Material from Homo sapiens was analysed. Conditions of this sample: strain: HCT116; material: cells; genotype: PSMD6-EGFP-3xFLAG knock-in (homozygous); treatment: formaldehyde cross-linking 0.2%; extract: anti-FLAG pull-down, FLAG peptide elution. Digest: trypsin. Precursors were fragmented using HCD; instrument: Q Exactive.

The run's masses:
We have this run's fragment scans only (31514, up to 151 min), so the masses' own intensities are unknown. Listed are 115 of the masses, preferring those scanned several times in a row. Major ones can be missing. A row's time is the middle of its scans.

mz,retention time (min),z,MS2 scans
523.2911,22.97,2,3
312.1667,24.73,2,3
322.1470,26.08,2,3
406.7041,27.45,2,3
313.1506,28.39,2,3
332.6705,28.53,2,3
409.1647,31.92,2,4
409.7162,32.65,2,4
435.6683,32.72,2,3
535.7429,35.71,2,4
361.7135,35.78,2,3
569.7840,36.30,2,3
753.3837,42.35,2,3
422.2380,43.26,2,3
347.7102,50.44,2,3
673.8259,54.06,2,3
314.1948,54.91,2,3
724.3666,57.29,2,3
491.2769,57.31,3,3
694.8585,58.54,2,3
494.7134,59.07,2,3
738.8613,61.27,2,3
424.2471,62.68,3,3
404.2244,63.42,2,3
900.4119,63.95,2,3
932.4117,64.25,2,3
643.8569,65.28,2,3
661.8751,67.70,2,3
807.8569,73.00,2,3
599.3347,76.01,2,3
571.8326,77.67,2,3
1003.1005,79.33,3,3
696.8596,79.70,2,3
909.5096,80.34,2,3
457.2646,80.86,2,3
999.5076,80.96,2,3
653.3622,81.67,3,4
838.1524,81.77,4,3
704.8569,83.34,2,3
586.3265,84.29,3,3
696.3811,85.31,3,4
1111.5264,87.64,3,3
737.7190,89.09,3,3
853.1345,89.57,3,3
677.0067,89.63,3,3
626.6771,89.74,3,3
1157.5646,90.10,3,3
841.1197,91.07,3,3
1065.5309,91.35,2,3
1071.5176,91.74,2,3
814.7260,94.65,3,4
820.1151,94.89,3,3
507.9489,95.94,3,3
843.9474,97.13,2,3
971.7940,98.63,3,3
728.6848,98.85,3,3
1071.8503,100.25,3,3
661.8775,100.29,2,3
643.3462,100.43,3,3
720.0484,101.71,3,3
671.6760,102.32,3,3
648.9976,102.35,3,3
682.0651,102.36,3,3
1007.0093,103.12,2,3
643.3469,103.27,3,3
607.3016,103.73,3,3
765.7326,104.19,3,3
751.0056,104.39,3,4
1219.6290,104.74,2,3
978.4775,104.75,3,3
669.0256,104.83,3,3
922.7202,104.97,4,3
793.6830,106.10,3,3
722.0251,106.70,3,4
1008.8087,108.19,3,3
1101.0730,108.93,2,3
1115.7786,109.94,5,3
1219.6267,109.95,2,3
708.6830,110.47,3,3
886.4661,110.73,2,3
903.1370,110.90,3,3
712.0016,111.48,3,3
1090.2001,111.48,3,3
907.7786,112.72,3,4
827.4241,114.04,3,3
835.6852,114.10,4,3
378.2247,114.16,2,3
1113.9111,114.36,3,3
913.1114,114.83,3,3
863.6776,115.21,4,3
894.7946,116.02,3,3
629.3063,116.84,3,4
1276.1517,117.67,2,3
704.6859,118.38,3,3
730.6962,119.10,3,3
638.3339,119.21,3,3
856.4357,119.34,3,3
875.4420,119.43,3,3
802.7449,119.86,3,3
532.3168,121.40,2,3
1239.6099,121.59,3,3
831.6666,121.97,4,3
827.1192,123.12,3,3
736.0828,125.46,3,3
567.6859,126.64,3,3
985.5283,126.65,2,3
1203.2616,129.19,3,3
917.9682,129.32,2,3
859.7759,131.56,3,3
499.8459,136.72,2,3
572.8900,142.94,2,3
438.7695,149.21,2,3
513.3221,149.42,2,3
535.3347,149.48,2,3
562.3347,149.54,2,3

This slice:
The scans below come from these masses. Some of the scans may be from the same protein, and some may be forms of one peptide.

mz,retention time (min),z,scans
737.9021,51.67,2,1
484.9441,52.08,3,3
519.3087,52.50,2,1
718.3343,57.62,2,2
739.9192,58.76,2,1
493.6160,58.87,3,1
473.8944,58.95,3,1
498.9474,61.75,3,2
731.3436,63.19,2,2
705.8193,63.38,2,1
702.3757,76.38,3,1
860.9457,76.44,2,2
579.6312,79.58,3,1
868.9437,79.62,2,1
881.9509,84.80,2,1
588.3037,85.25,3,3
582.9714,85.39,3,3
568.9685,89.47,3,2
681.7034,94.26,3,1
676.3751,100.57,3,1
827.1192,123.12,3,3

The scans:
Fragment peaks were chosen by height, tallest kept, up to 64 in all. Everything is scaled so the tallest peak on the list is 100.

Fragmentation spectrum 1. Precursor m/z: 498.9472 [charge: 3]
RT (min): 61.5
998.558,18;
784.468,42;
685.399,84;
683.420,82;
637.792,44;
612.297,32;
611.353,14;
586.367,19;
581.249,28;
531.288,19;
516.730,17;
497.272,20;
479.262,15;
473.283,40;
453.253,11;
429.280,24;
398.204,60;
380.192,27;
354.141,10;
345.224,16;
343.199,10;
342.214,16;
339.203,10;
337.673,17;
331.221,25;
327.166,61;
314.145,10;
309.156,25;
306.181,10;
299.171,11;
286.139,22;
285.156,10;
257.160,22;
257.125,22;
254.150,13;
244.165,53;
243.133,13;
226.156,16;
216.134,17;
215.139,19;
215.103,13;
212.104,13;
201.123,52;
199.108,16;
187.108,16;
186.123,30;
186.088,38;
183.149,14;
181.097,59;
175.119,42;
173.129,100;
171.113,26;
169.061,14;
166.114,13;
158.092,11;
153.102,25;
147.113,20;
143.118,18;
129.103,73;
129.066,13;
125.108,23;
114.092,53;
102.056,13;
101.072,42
Fragment annotation:
y1+ +K	147.113
y2+ +P	244.165
y4+ +GK	429.280
y7+ +GQA	685.399
y7++	343.199
y8+ +V	784.468
y10+ +DV	998.558
b2+ +(+42.01)-VG	199.108
b3+ +Q	327.166
b4+ +A	398.204
b5+ +V	497.272
b6+ +D	612.297
y1-H2O+	129.103
y2-H2O+	226.156
y6-NH3+	611.353
y6-NH3++	306.181
b2-H2O+	181.097
b3-H2O+	309.156
b4-H2O+	380.192
b5-H2O+	479.262
a1+	114.092
a2+	171.113
a3+	299.171
internal GQA	257.125
internal AGK	257.160
internal VGQ	285.156
internal AVD	286.139
internal GQAG	314.145
Imm-Q	101.072
Candidate peptides: {"(+42.01)-VGQAVDVVGQAGKPK": "85%"}

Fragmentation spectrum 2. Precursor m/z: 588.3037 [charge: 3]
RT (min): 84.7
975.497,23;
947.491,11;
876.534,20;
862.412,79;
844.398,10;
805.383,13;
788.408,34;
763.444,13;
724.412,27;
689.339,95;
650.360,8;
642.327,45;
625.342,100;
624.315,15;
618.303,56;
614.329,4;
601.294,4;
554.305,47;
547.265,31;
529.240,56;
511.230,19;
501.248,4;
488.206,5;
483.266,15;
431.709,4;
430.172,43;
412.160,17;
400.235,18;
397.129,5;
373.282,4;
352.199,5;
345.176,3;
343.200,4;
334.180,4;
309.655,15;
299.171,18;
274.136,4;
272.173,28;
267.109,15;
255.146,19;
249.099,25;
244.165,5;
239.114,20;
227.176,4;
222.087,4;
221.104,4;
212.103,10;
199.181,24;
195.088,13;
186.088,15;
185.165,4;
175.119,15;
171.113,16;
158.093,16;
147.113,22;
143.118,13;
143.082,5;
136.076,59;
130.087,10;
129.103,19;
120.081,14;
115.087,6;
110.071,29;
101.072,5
Fragment annotation:
y1+ +R	175.119
y2+ +P	272.173
y3+ +Q	400.235
y4+ +M(+15.99)	547.265
y4++	274.136
y5+ +A	618.303
y5++	309.655
y6+ +A	689.339
y6++	345.176
y7+ +V	788.408
b2+ +(+42.01)-SH	267.109
b3+ +Y	430.172
b4+ +V	529.240
b5+ +L	642.327
b6+ +Y	805.383
b7+ +G	862.412
b7++	431.709
b8+ +L	975.497
y1-NH3+	158.093
y2-NH3+	255.146
y4-CH4SO+	483.266
y5-CH4SO+	554.305
y6-CH4SO+	625.342
y7-CH4SO+	724.412
b2-H2O+	249.099
b3-H2O+	412.160
b4-H2O+	511.230
b5-H2O+	624.315
b7-H2O+	844.398
a2+	239.114
a4+	501.248
a5+	614.329
internal AA-CO	115.087
internal AA	143.082
internal GL-CO	143.118
internal GL	171.113
Imm-Q	101.072
Imm-H	110.071
Imm-Y	136.076
Candidate peptides: {"(+42.01)-SHYVLYGLVAAM(+15.99)QPR": "90%"}

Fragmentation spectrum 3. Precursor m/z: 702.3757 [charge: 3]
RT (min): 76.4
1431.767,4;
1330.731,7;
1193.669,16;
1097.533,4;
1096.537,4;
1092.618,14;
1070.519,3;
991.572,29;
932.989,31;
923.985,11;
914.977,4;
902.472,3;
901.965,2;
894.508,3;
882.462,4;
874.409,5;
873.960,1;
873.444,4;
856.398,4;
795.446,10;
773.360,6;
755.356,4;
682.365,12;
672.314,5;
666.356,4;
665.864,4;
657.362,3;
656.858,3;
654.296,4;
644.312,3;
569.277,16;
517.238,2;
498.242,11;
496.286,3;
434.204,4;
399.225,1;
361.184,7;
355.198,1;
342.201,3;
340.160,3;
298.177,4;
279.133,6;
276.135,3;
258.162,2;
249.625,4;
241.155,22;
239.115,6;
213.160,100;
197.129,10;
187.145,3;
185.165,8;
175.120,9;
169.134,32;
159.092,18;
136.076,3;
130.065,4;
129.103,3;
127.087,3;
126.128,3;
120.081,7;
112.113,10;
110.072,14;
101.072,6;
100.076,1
Fragment annotation:
y1+ +R	175.120
y3+ +GE	361.184
y4+ +H	498.242
y4++	249.625
y5+ +A	569.277
y6+ +L	682.365
y7+ +L	795.446
y8+ +V	894.508
y9+ +P	991.572
y9++	496.286
y10+ +T	1092.618
y11+ +T	1193.669
y12+ +H	1330.731
y12++	665.864
y13+ +T	1431.767
y16++ +GFQ	882.462
y17++ +T	932.989
b2+ +(+26.02)-TI	241.155
b3+ +T	342.201
b4+ +G	399.225
y5-H2O++	276.135
y12-H2O++	656.858
y12-NH3++	657.362
y16-H2O++	873.444
y16-NH3++	873.960
y17-H2O++	923.985
b10-H2O+	1096.537
b10-NH3+	1097.533
a1+	100.076
a2+	213.160
internal PV-CO	169.134
internal PV	197.129
internal TH	239.115
internal TPV	298.177
internal THT	340.160
internal TGFQ	434.204
Imm-Q	101.072
Imm-H	110.072
Imm-F	120.081
Candidate peptides: {"(+26.02)-TITGFQTHTTPVLLAHGER": "80%"}

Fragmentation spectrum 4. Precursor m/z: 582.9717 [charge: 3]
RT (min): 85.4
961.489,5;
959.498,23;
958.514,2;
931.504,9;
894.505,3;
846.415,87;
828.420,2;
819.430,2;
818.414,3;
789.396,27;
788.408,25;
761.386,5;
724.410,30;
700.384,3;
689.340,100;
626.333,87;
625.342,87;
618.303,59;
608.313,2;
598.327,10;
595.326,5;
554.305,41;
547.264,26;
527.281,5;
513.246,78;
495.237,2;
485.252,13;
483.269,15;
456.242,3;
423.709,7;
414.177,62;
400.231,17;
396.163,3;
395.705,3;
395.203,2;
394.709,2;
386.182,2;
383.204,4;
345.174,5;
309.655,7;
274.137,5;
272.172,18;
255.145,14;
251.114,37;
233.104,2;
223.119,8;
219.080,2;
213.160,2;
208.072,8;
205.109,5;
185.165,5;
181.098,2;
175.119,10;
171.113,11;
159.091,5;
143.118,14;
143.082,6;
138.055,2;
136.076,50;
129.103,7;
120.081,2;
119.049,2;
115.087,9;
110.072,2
Compared with scan 2, this peptide measures about 16.00 Da lighter. Recurring here: scan 2's y3+, y4+, y4++, y5+, y5++, y6+, y6++ and y7+. Shifted by that mass: scan 2's b2+ to 251.114, b3+ to 414.177, b4+ to 513.246, b5+ to 626.333, b6+ to 789.396.
Fragment annotation:
y1+ +R	175.119
y2+ +P	272.172
y3+ +Q	400.231
y4+ +M(+15.99)	547.264
y4++	274.137
y5+ +A	618.303
y5++	309.655
y6+ +A	689.340
y6++	345.174
y7+ +V	788.408
y7++	394.709
y9+ +GL	958.514
b2+ +(+26.02)-SH	251.114
b3+ +Y	414.177
b4+ +V	513.246
b5+ +L	626.333
b6+ +Y	789.396
b6++	395.203
b7+ +G	846.415
b7++	423.709
b8+ +L	959.498
y2-NH3+	255.145
y3-NH3+	383.204
y4-CH4SO+	483.269
y5-CH4SO+	554.305
y6-CH4SO+	625.342
y7-CH4SO+	724.410
b2-H2O+	233.104
b3-H2O+	396.163
b4-H2O+	495.237
a2+	223.119
a3+	386.182
a4+	485.252
a7+	818.414
a8+	931.504
internal AA-CO	115.087
internal AA	143.082
internal GL-CO	143.118
internal GL	171.113
internal VL-CO	185.165
internal VL	213.160
internal AM(+15.99)	219.080
Imm-H	110.072
Imm-Y	136.076
Candidate peptides: {"(+26.02)-SHYVLYGLVAAM(+15.99)QPR": "85%"}

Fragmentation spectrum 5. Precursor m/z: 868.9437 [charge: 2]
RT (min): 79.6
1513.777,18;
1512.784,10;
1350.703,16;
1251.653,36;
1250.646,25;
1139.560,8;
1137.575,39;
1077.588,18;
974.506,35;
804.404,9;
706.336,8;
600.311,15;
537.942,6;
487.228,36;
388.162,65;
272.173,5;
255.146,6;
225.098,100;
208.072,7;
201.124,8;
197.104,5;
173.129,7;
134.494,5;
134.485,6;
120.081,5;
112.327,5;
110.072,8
Fragment annotation:
y2+ +PR	272.173
y7+	804.404
y9+ +GL	974.506
y10+ +Y	1137.575
y11+ +L	1250.646
y13+ +YV	1512.784
b2+ +SH	225.098
b3+ +Y	388.162
b4+ +V	487.228
b5+ +L	600.311
y2-NH3+	255.146
a2+	197.104
Imm-H	110.072
y11+ isotope	1251.653
Candidate peptides: {"SHYVLYGLVAAM(+31.99)QPR": "85%"}

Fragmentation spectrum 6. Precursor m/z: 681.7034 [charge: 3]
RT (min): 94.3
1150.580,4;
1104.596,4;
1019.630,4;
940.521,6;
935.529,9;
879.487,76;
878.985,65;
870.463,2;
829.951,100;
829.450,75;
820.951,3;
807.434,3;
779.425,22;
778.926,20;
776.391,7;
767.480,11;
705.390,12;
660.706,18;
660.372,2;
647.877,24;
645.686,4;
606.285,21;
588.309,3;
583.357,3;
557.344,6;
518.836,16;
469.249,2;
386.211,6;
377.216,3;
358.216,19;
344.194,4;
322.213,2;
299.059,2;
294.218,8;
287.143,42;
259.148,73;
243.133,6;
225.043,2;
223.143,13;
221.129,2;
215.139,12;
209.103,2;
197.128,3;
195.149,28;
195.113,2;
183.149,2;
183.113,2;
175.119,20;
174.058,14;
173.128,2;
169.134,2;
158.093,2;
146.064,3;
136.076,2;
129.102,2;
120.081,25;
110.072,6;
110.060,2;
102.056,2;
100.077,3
Fragment annotation:
y1+ +R	175.119
y5+	557.344
y7+ +PL	767.480
y9++ +LR	518.836
y10++ +E	583.357
y11++ +E	647.877
y12++ +D	705.390
y13++ +F	778.926
y14++ +T	829.450
y15++ +V	878.985
y16++ +L	935.529
b1+ +(+26.02)-M(+15.99)	174.058
b2+ +L	287.143
b3+ +V	386.211
y1-NH3+	158.093
y3-NH3+	344.194
y9-NH3+	1019.630
y15-NH3++	870.463
b2-CH4SO+	223.143
b3-CH4SO+	322.213
b4-H2O+	469.249
a1+	146.064
a2+	259.148
a3+	358.216
parent-CH4SO+++	660.372
internal PV-CO	169.134
internal PV	197.128
internal EL-CO	215.139
internal EL	243.133
Imm-E	102.056
Imm-F	120.081
y13++ isotope	779.425
y14++ isotope	829.951
y15++ isotope	879.487
Candidate peptides: {"(+26.02)-M(+15.99)LVTFDEELRPLPVSVR": "90%"}

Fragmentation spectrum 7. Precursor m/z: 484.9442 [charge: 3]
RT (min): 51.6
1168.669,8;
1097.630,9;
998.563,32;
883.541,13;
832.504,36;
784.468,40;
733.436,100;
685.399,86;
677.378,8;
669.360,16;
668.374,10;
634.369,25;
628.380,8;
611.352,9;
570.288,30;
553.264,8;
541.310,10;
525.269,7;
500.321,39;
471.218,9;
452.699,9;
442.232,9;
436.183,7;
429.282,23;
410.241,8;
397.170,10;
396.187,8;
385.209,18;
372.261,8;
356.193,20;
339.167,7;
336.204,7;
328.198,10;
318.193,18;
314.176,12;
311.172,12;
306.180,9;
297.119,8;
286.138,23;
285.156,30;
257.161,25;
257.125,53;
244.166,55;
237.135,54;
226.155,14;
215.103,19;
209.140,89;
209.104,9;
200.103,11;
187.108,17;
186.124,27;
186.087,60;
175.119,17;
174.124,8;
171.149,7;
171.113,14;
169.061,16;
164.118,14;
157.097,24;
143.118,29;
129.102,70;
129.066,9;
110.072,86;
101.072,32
Relative to scan 1, the neutral mass is about 42.01 Da lighter. Shared peaks include that scan's y2+, y4+, y7+, y8+ and y10+. Shifted by that mass: scan 1's b2+ to 157.097, b3+ to 285.156, b4+ to 356.193, b6+ to 570.288.
Fragment annotation:
y2+ +PK	244.166
y3+ +K	372.261
y4+ +G	429.282
y5+ +A	500.321
y6+ +Q	628.380
y7+ +G	685.399
y8+ +V	784.468
y9+ +V	883.541
y10+ +D	998.563
y11+ +V	1097.630
y12+ +A	1168.669
y14++ +GQ	677.378
b2+ +VG	157.097
b3+ +Q	285.156
b4+ +A	356.193
b6+ +VD	570.288
b7+ +V	669.360
y2-H2O+	226.155
y6-NH3+	611.352
y6-NH3++	306.180
y7-NH3+	668.374
b4-NH3+	339.167
b6-NH3+	553.264
a2+	129.102
a3+	257.161
a4+	328.198
internal GQA	257.125
internal AVD	286.138
internal AVDV	385.209
Imm-Q	101.072
Candidate peptides: {"VGQAVDVVGQAGKPK": "99%"}

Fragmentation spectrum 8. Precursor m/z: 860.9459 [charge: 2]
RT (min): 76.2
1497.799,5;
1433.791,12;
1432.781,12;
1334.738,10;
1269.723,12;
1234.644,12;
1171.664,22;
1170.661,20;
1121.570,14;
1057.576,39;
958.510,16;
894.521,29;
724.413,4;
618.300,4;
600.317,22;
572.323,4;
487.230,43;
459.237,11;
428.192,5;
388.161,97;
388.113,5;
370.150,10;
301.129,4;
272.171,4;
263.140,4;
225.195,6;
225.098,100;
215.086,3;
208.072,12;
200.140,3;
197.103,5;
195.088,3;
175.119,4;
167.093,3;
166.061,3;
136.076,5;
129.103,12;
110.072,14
Relative to scan 4, the neutral mass is about 26.02 Da lighter. The peaks in common include that scan's y1+, y2+, y5+ and y9+. Shifted by that mass: that scan's b2+ to 225.098, b3+ to 388.161, b4+ to 487.230, b5+ to 600.317.
Fragment annotation:
y1+ +R	175.119
y2+ +P	272.171
y5+ +AM(+15.99)Q	618.300
y9+	958.510
y10+ +Y	1121.570
y11+ +L	1234.644
b2+ +SH	225.098
b3+ +Y	388.161
b4+ +V	487.230
b5+ +L	600.317
y7-CH4SO+	724.413
y10-CH4SO+	1057.576
y11-CH4SO+	1170.661
y12-CH4SO+	1269.723
b3-H2O+	370.150
a2+	197.103
a4+	459.237
a5+	572.323
internal YV	263.140
internal HY	301.129
Imm-H	110.072
Imm-Y	136.076
y11-CH4SO+ isotope	1171.664
Candidate peptides: {"SHYVLYGLVAAM(+15.99)QPR": "99%"}

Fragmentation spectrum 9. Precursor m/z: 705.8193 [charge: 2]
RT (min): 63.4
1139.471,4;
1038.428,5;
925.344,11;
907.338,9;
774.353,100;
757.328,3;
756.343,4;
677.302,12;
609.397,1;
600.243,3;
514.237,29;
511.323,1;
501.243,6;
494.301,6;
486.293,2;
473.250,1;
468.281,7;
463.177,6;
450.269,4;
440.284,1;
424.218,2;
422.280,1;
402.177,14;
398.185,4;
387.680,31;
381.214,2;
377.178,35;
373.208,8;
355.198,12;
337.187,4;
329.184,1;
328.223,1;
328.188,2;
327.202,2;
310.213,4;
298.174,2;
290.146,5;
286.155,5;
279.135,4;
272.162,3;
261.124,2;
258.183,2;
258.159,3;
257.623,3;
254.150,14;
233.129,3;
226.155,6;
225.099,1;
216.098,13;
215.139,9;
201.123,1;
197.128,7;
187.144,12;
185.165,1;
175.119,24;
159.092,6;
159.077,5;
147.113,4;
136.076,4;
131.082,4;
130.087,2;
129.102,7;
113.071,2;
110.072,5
Fragment annotation:
y1+ +R	175.119
y2+ +D	290.146
y3+ +S	377.178
y4+ +H	514.237
y5+ +Y	677.302
y6+ +P	774.353
y6++	387.680
y7+ +C(+47.98)	925.344
y7++	463.177
y8+ +L	1038.428
y9+ +T	1139.471
b2+ +GT	159.077
b3+ +L	272.162
b4+ +T	373.208
b5+ +L	486.293
y6-H2O+	756.343
y6-NH3+	757.328
y7-H2O+	907.338
b3-H2O+	254.150
b4-H2O+	355.198
b5-H2O+	468.281
a2+	131.082
internal TL-CO	187.144
internal TL-H2O	197.128
internal TL	215.139
internal HS	225.099
internal PY-CO	233.129
internal PY	261.124
internal LTL-H2O	310.213
internal LTL	328.223
internal PYH	398.185
internal PYHSD	600.243
Imm-H	110.072
Imm-Y	136.076
Candidate peptides: {"GTLTLC(+47.98)PYHSDR": "90%"}

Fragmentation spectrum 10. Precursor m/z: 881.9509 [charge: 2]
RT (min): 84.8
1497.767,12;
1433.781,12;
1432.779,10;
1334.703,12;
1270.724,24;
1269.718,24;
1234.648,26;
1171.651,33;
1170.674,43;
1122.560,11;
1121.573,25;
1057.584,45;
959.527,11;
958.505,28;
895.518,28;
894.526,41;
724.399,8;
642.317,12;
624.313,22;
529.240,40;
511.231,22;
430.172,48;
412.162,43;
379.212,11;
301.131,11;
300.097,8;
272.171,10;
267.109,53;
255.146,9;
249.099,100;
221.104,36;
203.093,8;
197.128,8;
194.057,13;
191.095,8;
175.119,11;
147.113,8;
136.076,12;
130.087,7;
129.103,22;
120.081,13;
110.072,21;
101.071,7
The same neutral mass as scan 2, in a different charge state and at about the same time. Shared peaks include scan 2's b2+, b3+, b4+, b5+, y1+ and y2+.
Fragment annotation:
y1+ +R	175.119
y2+ +P	272.171
y9+	958.505
y10+ +Y	1121.573
y11+ +L	1234.648
b2+ +(+42.01)-SH	267.109
b3+ +Y	430.172
b4+ +V	529.240
b5+ +L	642.317
y2-NH3+	255.146
y12-CH4SO+	1269.718
b2-H2O+	249.099
b3-H2O+	412.162
b4-H2O+	511.231
b5-H2O+	624.313
internal HY	301.131
Imm-Q	101.071
Imm-H	110.072
Imm-Y	136.076
y12-CH4SO+ isotope	1270.724
Candidate peptides: {"(+42.01)-SHYVLYGLVAAM(+15.99)QPR": "85%"}

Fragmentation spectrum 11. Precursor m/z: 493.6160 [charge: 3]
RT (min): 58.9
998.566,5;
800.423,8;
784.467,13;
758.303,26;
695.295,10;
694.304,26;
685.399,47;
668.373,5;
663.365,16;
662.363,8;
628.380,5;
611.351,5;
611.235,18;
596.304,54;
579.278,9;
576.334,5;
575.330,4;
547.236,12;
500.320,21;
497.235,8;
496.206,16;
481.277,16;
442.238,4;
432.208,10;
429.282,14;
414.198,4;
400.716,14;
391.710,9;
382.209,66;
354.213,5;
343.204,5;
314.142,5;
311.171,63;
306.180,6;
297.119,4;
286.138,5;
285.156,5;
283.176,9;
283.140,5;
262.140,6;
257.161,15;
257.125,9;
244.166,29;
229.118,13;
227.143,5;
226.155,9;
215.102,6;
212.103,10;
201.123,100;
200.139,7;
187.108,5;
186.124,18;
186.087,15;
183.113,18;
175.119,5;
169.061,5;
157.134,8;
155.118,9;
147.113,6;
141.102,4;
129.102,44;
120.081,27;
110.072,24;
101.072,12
Against scan 7, the neutral mass is about 26.02 Da heavier. The peaks in common include that scan's y2+, y4+, y5+, y6+, y7+, y8+ and y10+. Moved by the same mass: scan 7's b2+ to 183.113, b3+ to 311.171, b4+ to 382.209, b6+ to 596.304.
Fragment annotation:
y1+ +K	147.113
y2+ +P	244.166
y4+ +GK	429.282
y5+ +A	500.320
y6+ +Q	628.380
y7+ +G	685.399
y7++	343.204
y8+ +V	784.467
y10+ +DV	998.566
b2+ +(+26.02)-VG	183.113
b3+ +Q	311.171
b4+ +A	382.209
b5+ +V	481.277
b6+ +D	596.304
y1-H2O+	129.102
y2-H2O+	226.155
y6-NH3+	611.351
y6-NH3++	306.180
y7-NH3+	668.373
b6-NH3+	579.278
a2+	155.118
a3+	283.176
a4+	354.213
internal GQ	186.087
internal GK	186.124
internal VD-CO	187.108
internal VD	215.102
internal GQA	257.125
internal AGK	257.161
internal VGQ	285.156
internal AVD	286.138
internal QAVD	414.198
Imm-Q	101.072
Candidate peptides: {"(+26.02)-VGQAVDVVGQAGKPK": "90%"}

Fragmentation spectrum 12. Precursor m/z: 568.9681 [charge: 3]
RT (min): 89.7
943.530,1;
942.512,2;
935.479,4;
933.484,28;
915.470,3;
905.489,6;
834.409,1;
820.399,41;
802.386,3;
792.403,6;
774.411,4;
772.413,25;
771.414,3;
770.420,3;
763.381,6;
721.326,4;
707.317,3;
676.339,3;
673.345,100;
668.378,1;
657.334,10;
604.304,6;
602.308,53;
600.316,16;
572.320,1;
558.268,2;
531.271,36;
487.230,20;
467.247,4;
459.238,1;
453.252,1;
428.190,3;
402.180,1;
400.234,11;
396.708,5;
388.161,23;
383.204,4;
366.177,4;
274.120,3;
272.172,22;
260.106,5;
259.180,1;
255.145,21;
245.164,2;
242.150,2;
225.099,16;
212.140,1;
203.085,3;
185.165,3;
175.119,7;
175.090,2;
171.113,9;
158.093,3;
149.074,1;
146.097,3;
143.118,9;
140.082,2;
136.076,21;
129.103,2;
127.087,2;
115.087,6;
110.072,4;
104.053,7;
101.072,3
Compared with scan 8, the neutral mass is about 15.99 Da lighter. Shared peaks include scan 8's b2+, b3+, b4+, b5+, y1+ and y2+. Moved by the same mass: that scan's y5+ to 602.308, y9+ to 942.512.
Fragment annotation:
y1+ +R	175.119
y2+ +P	272.172
y3+ +Q	400.234
y4+ +M	531.271
y5+ +A	602.308
y6+ +A	673.345
y7+ +V	772.413
y9+ +GL	942.512
b2+ +SH	225.099
b3+ +Y	388.161
b4+ +V	487.230
b5+ +L	600.316
b6+ +Y	763.381
b7+ +G	820.399
b8+ +L	933.484
b8++	467.247
y1-NH3+	158.093
y2-NH3+	255.145
y3-NH3+	383.204
b7-H2O+	802.386
b8-H2O+	915.470
a4+	459.238
a5+	572.320
a7+	792.403
a8+	905.489
internal GL-CO	143.118
internal GL	171.113
internal AM-CO	175.090
internal AM	203.085
internal VAA	242.150
internal MQ	260.106
internal AAM	274.120
internal AAMQ	402.180
Imm-Q	101.072
Imm-M	104.053
Imm-H	110.072
Imm-Y	136.076
Candidate peptides: {"SHYVLYGLVAAMQPR": "99%"}

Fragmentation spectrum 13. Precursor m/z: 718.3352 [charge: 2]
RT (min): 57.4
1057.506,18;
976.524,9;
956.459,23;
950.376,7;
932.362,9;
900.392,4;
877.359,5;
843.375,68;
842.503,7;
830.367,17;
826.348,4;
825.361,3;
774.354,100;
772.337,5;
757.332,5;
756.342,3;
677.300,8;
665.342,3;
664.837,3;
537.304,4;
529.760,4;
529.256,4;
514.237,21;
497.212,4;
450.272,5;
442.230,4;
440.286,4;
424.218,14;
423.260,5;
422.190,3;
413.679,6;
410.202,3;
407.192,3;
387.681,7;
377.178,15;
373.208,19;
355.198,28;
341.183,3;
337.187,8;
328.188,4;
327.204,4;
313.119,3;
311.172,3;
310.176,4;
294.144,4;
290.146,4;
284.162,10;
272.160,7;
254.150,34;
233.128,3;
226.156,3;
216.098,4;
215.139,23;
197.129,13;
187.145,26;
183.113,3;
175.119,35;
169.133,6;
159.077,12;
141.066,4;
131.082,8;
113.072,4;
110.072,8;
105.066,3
Fragment annotation: nothing assigned
Candidate peptides: unassigned

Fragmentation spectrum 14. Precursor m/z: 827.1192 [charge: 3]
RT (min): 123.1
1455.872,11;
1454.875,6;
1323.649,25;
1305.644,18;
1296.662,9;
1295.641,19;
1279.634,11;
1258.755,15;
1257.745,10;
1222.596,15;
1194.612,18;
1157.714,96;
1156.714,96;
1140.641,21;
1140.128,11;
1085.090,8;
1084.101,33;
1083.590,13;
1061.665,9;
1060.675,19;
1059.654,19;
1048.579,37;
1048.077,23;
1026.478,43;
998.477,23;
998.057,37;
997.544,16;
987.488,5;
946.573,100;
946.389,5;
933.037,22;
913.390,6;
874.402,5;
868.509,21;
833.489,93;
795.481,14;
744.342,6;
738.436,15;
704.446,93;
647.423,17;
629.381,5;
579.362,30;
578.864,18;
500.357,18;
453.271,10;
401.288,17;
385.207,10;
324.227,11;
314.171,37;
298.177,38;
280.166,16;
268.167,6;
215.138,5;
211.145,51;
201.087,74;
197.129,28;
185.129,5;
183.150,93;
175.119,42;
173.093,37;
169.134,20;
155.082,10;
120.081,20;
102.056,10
Fragment annotation: nothing assigned
Candidate peptides: no confident match

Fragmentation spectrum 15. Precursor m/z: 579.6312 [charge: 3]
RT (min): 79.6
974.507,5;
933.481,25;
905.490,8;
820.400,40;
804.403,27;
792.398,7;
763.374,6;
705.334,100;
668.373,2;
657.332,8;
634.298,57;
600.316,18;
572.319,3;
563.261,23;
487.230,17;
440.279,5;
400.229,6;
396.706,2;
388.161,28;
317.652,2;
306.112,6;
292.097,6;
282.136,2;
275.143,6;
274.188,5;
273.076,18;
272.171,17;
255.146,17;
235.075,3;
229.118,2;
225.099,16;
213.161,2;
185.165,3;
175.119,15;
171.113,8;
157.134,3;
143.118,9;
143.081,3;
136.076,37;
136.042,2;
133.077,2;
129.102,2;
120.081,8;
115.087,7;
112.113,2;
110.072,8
The same neutral mass as scan 5, at another charge and at about the same time. The peaks in common include that scan's b2+, b3+, b4+, b5+, y2+, y7+ and y9+.
Fragment annotation:
y1+ +R	175.119
y2+ +P	272.171
y3+ +Q	400.229
y4+ +M(+31.99)	563.261
y4++	282.136
y5+ +A	634.298
y5++	317.652
y6+ +A	705.334
y7+ +V	804.403
y9+ +GL	974.507
b2+ +SH	225.099
b3+ +Y	388.161
b4+ +V	487.230
b5+ +L	600.316
b6+ +Y	763.374
b7+ +G	820.400
b8+ +L	933.481
y2-NH3+	255.146
a5+	572.319
a7+	792.398
a8+	905.490
internal AA-CO	115.087
internal AA	143.081
internal GL-CO	143.118
internal GL	171.113
internal VL-CO	185.165
internal VL	213.161
internal AM(+31.99)	235.075
internal M(+31.99)Q	292.097
internal AAM(+31.99)	306.112
Imm-H	110.072
Imm-Y	136.076
Candidate peptides: {"SHYVLYGLVAAM(+31.99)QPR": "90%"}

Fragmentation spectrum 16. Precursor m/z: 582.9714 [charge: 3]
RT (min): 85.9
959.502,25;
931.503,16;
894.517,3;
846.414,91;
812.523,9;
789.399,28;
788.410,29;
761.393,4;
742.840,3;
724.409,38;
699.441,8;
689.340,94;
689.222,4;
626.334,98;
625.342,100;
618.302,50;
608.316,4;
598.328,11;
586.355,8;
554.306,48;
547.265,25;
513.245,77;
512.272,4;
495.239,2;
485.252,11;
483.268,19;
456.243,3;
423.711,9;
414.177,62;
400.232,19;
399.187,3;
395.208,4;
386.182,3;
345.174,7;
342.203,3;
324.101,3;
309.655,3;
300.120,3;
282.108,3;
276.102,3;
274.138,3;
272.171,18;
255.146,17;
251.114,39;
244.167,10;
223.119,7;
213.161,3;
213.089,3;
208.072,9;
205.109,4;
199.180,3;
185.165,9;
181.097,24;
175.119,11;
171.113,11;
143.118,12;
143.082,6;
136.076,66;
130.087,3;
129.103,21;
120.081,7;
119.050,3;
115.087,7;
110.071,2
The same precursor as scan 4. The peaks in common include that scan's y3+, y4+, y4++, y5+, y5++, y6+, y6++ and y7+.
Fragment annotation:
y1+ +R	175.119
y2+ +P	272.171
y3+ +Q	400.232
y4+ +M(+15.99)	547.265
y4++	274.138
y5+ +A	618.302
y5++	309.655
y6+ +A	689.340
y6++	345.174
y7+ +V	788.410
b2+ +(+26.02)-SH	251.114
b3+ +Y	414.177
b4+ +V	513.245
b5+ +L	626.334
b6+ +Y	789.399
b7+ +G	846.414
b7++	423.711
b8+ +L	959.502
y2-NH3+	255.146
y4-CH4SO+	483.268
y5-CH4SO+	554.306
y6-CH4SO+	625.342
y7-CH4SO+	724.409
y9-CH4SO+	894.517
b4-H2O+	495.239
b5-H2O+	608.316
a2+	223.119
a3+	386.182
a4+	485.252
a8+	931.503
internal AA-CO	115.087
internal AA	143.082
internal GL-CO	143.118
internal GL	171.113
internal VL-CO	185.165
internal VL	213.161
internal M(+15.99)Q	276.102
Imm-H	110.071
Imm-Y	136.076
Candidate peptides: {"(+26.02)-SHYVLYGLVAAM(+15.99)QPR": "85%"}

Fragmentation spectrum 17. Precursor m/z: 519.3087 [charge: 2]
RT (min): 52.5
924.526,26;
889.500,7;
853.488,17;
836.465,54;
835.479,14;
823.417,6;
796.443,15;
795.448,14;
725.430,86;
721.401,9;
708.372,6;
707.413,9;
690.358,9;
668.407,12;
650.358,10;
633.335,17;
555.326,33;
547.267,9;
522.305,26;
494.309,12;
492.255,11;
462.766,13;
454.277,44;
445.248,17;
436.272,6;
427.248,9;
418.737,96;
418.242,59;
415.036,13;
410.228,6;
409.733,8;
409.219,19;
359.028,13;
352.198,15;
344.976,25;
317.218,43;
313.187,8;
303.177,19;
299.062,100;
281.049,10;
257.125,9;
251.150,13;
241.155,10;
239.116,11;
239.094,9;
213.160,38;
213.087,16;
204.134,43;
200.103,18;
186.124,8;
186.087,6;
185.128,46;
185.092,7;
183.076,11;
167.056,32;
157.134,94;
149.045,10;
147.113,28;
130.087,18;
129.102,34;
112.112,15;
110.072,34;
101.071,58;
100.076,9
Fragment annotation:
y1+ +K	147.113
y2+ +G	204.134
y3+ +L	317.218
y4+ +H	454.277
y5+ +T	555.326
y6+ +L	668.407
y7+ +G	725.430
y8+ +Q	853.488
y8++	427.248
y9+ +A	924.526
y9++	462.766
b2+ +LA	185.128
b3+ +Q	313.187
b7+	721.401
y1-H2O+	129.102
y1-NH3+	130.087
y2-H2O+	186.124
y7-H2O+	707.413
y8-H2O+	835.479
y8-NH3+	836.465
y8-H2O++	418.242
y8-NH3++	418.737
b4-H2O+	352.198
a2+	157.134
internal QG	186.087
internal AQ	200.103
internal TH	239.116
internal HL	251.150
internal AQG	257.125
internal GLTH	409.219
Imm-Q	101.071
Imm-H	110.072
Candidate peptides: {"LAQGLTHLGK": "99%"}

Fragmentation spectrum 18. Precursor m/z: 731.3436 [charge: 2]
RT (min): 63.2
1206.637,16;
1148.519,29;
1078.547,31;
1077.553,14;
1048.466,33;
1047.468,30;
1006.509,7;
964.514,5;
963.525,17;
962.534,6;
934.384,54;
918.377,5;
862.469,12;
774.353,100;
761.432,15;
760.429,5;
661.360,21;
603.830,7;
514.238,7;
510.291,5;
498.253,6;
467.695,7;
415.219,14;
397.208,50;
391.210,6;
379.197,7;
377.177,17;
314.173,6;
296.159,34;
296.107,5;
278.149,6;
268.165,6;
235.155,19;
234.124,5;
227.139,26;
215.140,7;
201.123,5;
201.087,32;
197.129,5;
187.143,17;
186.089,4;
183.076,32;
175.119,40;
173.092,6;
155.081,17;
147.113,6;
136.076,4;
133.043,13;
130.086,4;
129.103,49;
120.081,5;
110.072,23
Against scan 9, the neutral mass is about 51.05 Da heavier. Recurring here: that scan's y1+, y3+, y4+ and y6+.
Fragment annotation:
y1+ +R	175.119
y3+ +SD	377.177
y4+ +H	514.238
y6+ +PY	774.353
y7+ +C(+57.02)	934.384
y7++	467.695
y8+ +L	1047.468
y9+ +T	1148.519
b2+ +(+42.01)-GT	201.087
b3+ +L	314.173
b4+ +T	415.219
b2-H2O+	183.076
b3-H2O+	296.159
b4-H2O+	397.208
b5-H2O+	510.291
a2+	173.092
internal TL-CO	187.143
internal TL-H2O	197.129
internal TL	215.140
Imm-H	110.072
Imm-C(cam)	133.043
Imm-Y	136.076
y8+ isotope	1048.466
Candidate peptides: {"(+42.01)-GTLTLC(+57.02)PYHSDR": "85%"}

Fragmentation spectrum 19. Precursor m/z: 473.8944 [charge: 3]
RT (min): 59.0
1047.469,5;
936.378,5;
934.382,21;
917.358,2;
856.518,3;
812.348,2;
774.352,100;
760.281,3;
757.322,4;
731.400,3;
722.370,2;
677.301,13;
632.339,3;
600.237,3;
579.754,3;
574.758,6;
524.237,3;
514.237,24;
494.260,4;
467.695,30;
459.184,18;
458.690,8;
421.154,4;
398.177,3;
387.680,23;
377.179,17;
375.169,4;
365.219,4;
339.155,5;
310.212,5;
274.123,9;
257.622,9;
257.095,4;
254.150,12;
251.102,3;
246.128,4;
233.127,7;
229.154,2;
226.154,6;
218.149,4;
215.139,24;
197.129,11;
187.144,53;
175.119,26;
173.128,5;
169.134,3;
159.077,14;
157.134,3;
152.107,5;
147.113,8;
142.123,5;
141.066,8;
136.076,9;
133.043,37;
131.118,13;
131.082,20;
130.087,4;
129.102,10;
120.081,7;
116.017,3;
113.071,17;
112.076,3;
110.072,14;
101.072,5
Against scan 9, the neutral mass is about 9.04 Da heavier. Recurring here: that scan's b2+, y1+, y3+, y4+, y5+, y6+ and y6++. Moved by the same mass, divided by the ion's charge: that scan's y7+ to 934.382, y7++ to 467.695, y8+ to 1047.469.
Fragment annotation:
y1+ +R	175.119
y3+ +SD	377.179
y4+ +H	514.237
y4++	257.622
y5+ +Y	677.301
y5++	339.155
y6+ +P	774.352
y6++	387.680
y7+ +C(+57.02)	934.382
y7++	467.695
y8+ +L	1047.469
y8++	524.237
y9++ +T	574.758
b2+ +GT	159.077
y6-NH3+	757.322
y7-NH3+	917.358
y7-H2O++	458.690
y7-NH3++	459.184
b2-H2O+	141.066
b3-H2O+	254.150
a2+	131.082
internal TL-CO	187.144
internal TL-H2O	197.129
internal TL	215.139
internal LC(+57.02)-CO	246.128
internal LC(+57.02)	274.123
internal TLC(+57.02)	375.169
internal C(+57.02)PY	421.154
internal PYHSD	600.237
Imm-H	110.072
Imm-C(cam)	133.043
Imm-Y	136.076
Candidate peptides: {"GTLTLC(+57.02)PYHSDR": "99%"}

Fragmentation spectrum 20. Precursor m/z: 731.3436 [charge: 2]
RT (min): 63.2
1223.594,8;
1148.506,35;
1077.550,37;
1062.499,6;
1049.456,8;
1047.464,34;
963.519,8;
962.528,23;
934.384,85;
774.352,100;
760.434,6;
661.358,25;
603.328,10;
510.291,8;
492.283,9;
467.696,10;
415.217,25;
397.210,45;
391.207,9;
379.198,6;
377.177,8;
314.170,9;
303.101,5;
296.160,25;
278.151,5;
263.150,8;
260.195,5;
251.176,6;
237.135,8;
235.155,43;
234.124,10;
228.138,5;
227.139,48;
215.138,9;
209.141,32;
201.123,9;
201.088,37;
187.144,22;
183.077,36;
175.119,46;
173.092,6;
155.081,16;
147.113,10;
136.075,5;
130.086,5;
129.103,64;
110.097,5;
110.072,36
Same precursor as scan 18 and at about the same time. The peaks in common include that scan's b4+, y1+, y3+, y6+, y7+, y7++, y8+ and y9+.
Fragment annotation:
y1+ +R	175.119
y3+ +SD	377.177
y6+ +PYH	774.352
y7+ +C(+57.02)	934.384
y7++	467.696
y8+ +L	1047.464
y9+ +T	1148.506
b2+ +(+42.01)-GT	201.088
b3+ +L	314.170
b4+ +T	415.217
b2-H2O+	183.077
b3-H2O+	296.160
b4-H2O+	397.210
b5-H2O+	510.291
a2+	173.092
internal TL-CO	187.144
internal TL	215.138
Imm-H	110.072
Imm-Y	136.075
Candidate peptides: {"(+42.01)-GTLTLC(+57.02)PYHSDR": "80%"}

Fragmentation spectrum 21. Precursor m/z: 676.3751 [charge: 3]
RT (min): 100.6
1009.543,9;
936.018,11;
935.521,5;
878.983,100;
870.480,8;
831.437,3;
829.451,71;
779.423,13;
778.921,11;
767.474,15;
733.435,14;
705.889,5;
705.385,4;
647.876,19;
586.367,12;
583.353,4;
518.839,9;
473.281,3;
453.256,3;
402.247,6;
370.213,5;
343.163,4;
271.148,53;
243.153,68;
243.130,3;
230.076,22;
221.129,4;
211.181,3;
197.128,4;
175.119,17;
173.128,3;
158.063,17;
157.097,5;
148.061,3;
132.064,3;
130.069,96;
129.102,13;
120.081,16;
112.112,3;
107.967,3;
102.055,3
Compared with scan 6, this peptide measures about 15.98 Da lighter. Shared peaks include that scan's y9++, y10++, y11++, y12++, y13++, y14++, y15++ and y16++.
Fragment annotation:
y1+ +R	175.119
y7+	767.474
y9++ +LR	518.839
y10++ +E	583.353
y11++ +E	647.876
y12++ +D	705.385
y13++ +F	778.921
y14++ +T	829.451
y15++ +V	878.983
y16++ +L	935.521
b1+ +(+26.02)-M	158.063
b2+ +L	271.148
b3+ +V	370.213
y15-NH3++	870.480
b4-H2O+	453.256
a1+	130.069
a2+	243.153
internal PV	197.128
Imm-E	102.055
Imm-F	120.081
y12++ isotope	705.889
y13++ isotope	779.423
y16++ isotope	936.018
Candidate peptides: {"(+26.02)-MLVTFDEELRPLPVSVR": "90%"}

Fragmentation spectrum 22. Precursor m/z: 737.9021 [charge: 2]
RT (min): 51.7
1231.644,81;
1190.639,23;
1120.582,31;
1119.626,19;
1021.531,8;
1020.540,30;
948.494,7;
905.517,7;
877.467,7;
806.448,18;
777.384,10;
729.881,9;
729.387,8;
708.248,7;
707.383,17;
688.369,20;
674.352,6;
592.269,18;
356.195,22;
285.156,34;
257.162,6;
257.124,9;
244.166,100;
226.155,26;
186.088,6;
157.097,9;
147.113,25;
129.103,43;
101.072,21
Fragment annotation: nothing assigned
Candidate peptides: none found

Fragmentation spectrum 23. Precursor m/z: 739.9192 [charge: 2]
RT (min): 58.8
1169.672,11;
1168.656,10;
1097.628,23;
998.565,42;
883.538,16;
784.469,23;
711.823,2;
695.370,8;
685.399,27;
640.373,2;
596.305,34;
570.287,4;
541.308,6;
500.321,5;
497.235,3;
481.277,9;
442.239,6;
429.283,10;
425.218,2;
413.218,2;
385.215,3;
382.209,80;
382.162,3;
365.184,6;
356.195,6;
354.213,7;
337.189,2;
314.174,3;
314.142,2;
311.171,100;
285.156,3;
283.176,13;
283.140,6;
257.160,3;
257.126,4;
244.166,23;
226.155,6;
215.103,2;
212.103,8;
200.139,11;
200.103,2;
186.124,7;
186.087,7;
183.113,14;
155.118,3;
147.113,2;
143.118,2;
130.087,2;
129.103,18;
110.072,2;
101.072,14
The same neutral mass as scan 11, in a different charge state and at about the same time. The peaks in common include scan 11's b6+, y1+, y2+, y4+, y5+, y7+, y8+ and y10+.
Fragment annotation:
y1+ +K	147.113
y2+ +P	244.166
y4+ +GK	429.283
y5+ +A	500.321
y7+ +GQ	685.399
y8+ +V	784.469
y9+ +V	883.538
y10+ +D	998.565
y11+ +V	1097.628
b2+ +(+26.02)-VG	183.113
b3+ +Q	311.171
b4+ +A	382.209
b5+ +V	481.277
b6+ +D	596.305
b7+ +V	695.370
y1-H2O+	129.103
y1-NH3+	130.087
y2-H2O+	226.155
b4-NH3+	365.184
a2+	155.118
a3+	283.176
a4+	354.213
internal GQ	186.087
internal GK	186.124
internal QA	200.103
internal VD	215.103
internal GQA	257.126
internal AGK	257.160
internal VGQ	285.156
internal GQAV	356.195
Imm-Q	101.072
Candidate peptides: {"(+26.02)-VGQAVDVVGQAGKPK": "90%"}

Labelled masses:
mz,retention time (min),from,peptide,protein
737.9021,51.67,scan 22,no label,-
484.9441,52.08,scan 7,VGQAVDVVGQAGKPK,PSMD2
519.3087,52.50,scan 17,LAQGLTHLGK,PSMD2
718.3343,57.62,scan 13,no label,-
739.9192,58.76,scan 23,(+26.02)-VGQAVDVVGQAGKPK,PSMD2
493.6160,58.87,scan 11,(+26.02)-VGQAVDVVGQAGKPK,PSMD2
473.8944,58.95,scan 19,GTLTLC(+57.02)PYHSDR,PSMD2
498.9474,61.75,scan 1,(+42.01)-VGQAVDVVGQAGKPK,PSMD2
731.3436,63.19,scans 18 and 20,(+42.01)-GTLTLC(+57.02)PYHSDR,PSMD2
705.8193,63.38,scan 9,GTLTLC(+47.98)PYHSDR,PSMD2
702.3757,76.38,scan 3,(+26.02)-TITGFQTHTTPVLLAHGER (uncertain),"PSMD2, if the peptide is right"
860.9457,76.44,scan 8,SHYVLYGLVAAM(+15.99)QPR,PSMD2
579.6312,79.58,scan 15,SHYVLYGLVAAM(+31.99)QPR,PSMD2
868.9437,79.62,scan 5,SHYVLYGLVAAM(+31.99)QPR,PSMD2
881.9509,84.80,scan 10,(+42.01)-SHYVLYGLVAAM(+15.99)QPR,PSMD2
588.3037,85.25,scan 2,(+42.01)-SHYVLYGLVAAM(+15.99)QPR,PSMD2
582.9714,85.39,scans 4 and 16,(+26.02)-SHYVLYGLVAAM(+15.99)QPR,PSMD2
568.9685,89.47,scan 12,SHYVLYGLVAAMQPR,PSMD2
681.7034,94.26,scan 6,(+26.02)-M(+15.99)LVTFDEELRPLPVSVR,PSMD2
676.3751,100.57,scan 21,(+26.02)-MLVTFDEELRPLPVSVR,PSMD2
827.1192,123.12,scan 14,no label,-

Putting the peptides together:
- Scans 1, 2, 4, 5, 6, 7, 8, 9, 10, 11, 12, 15, 16, 17, 18, 19, 21 and 23: 5 peptides of 26S proteasome non-ATPase regulatory subunit 2 (PSMD2, Q13200). These scans cover residues 764-785 and 814-860 of its 908 residues. Scans 3 and 20 may belong here too.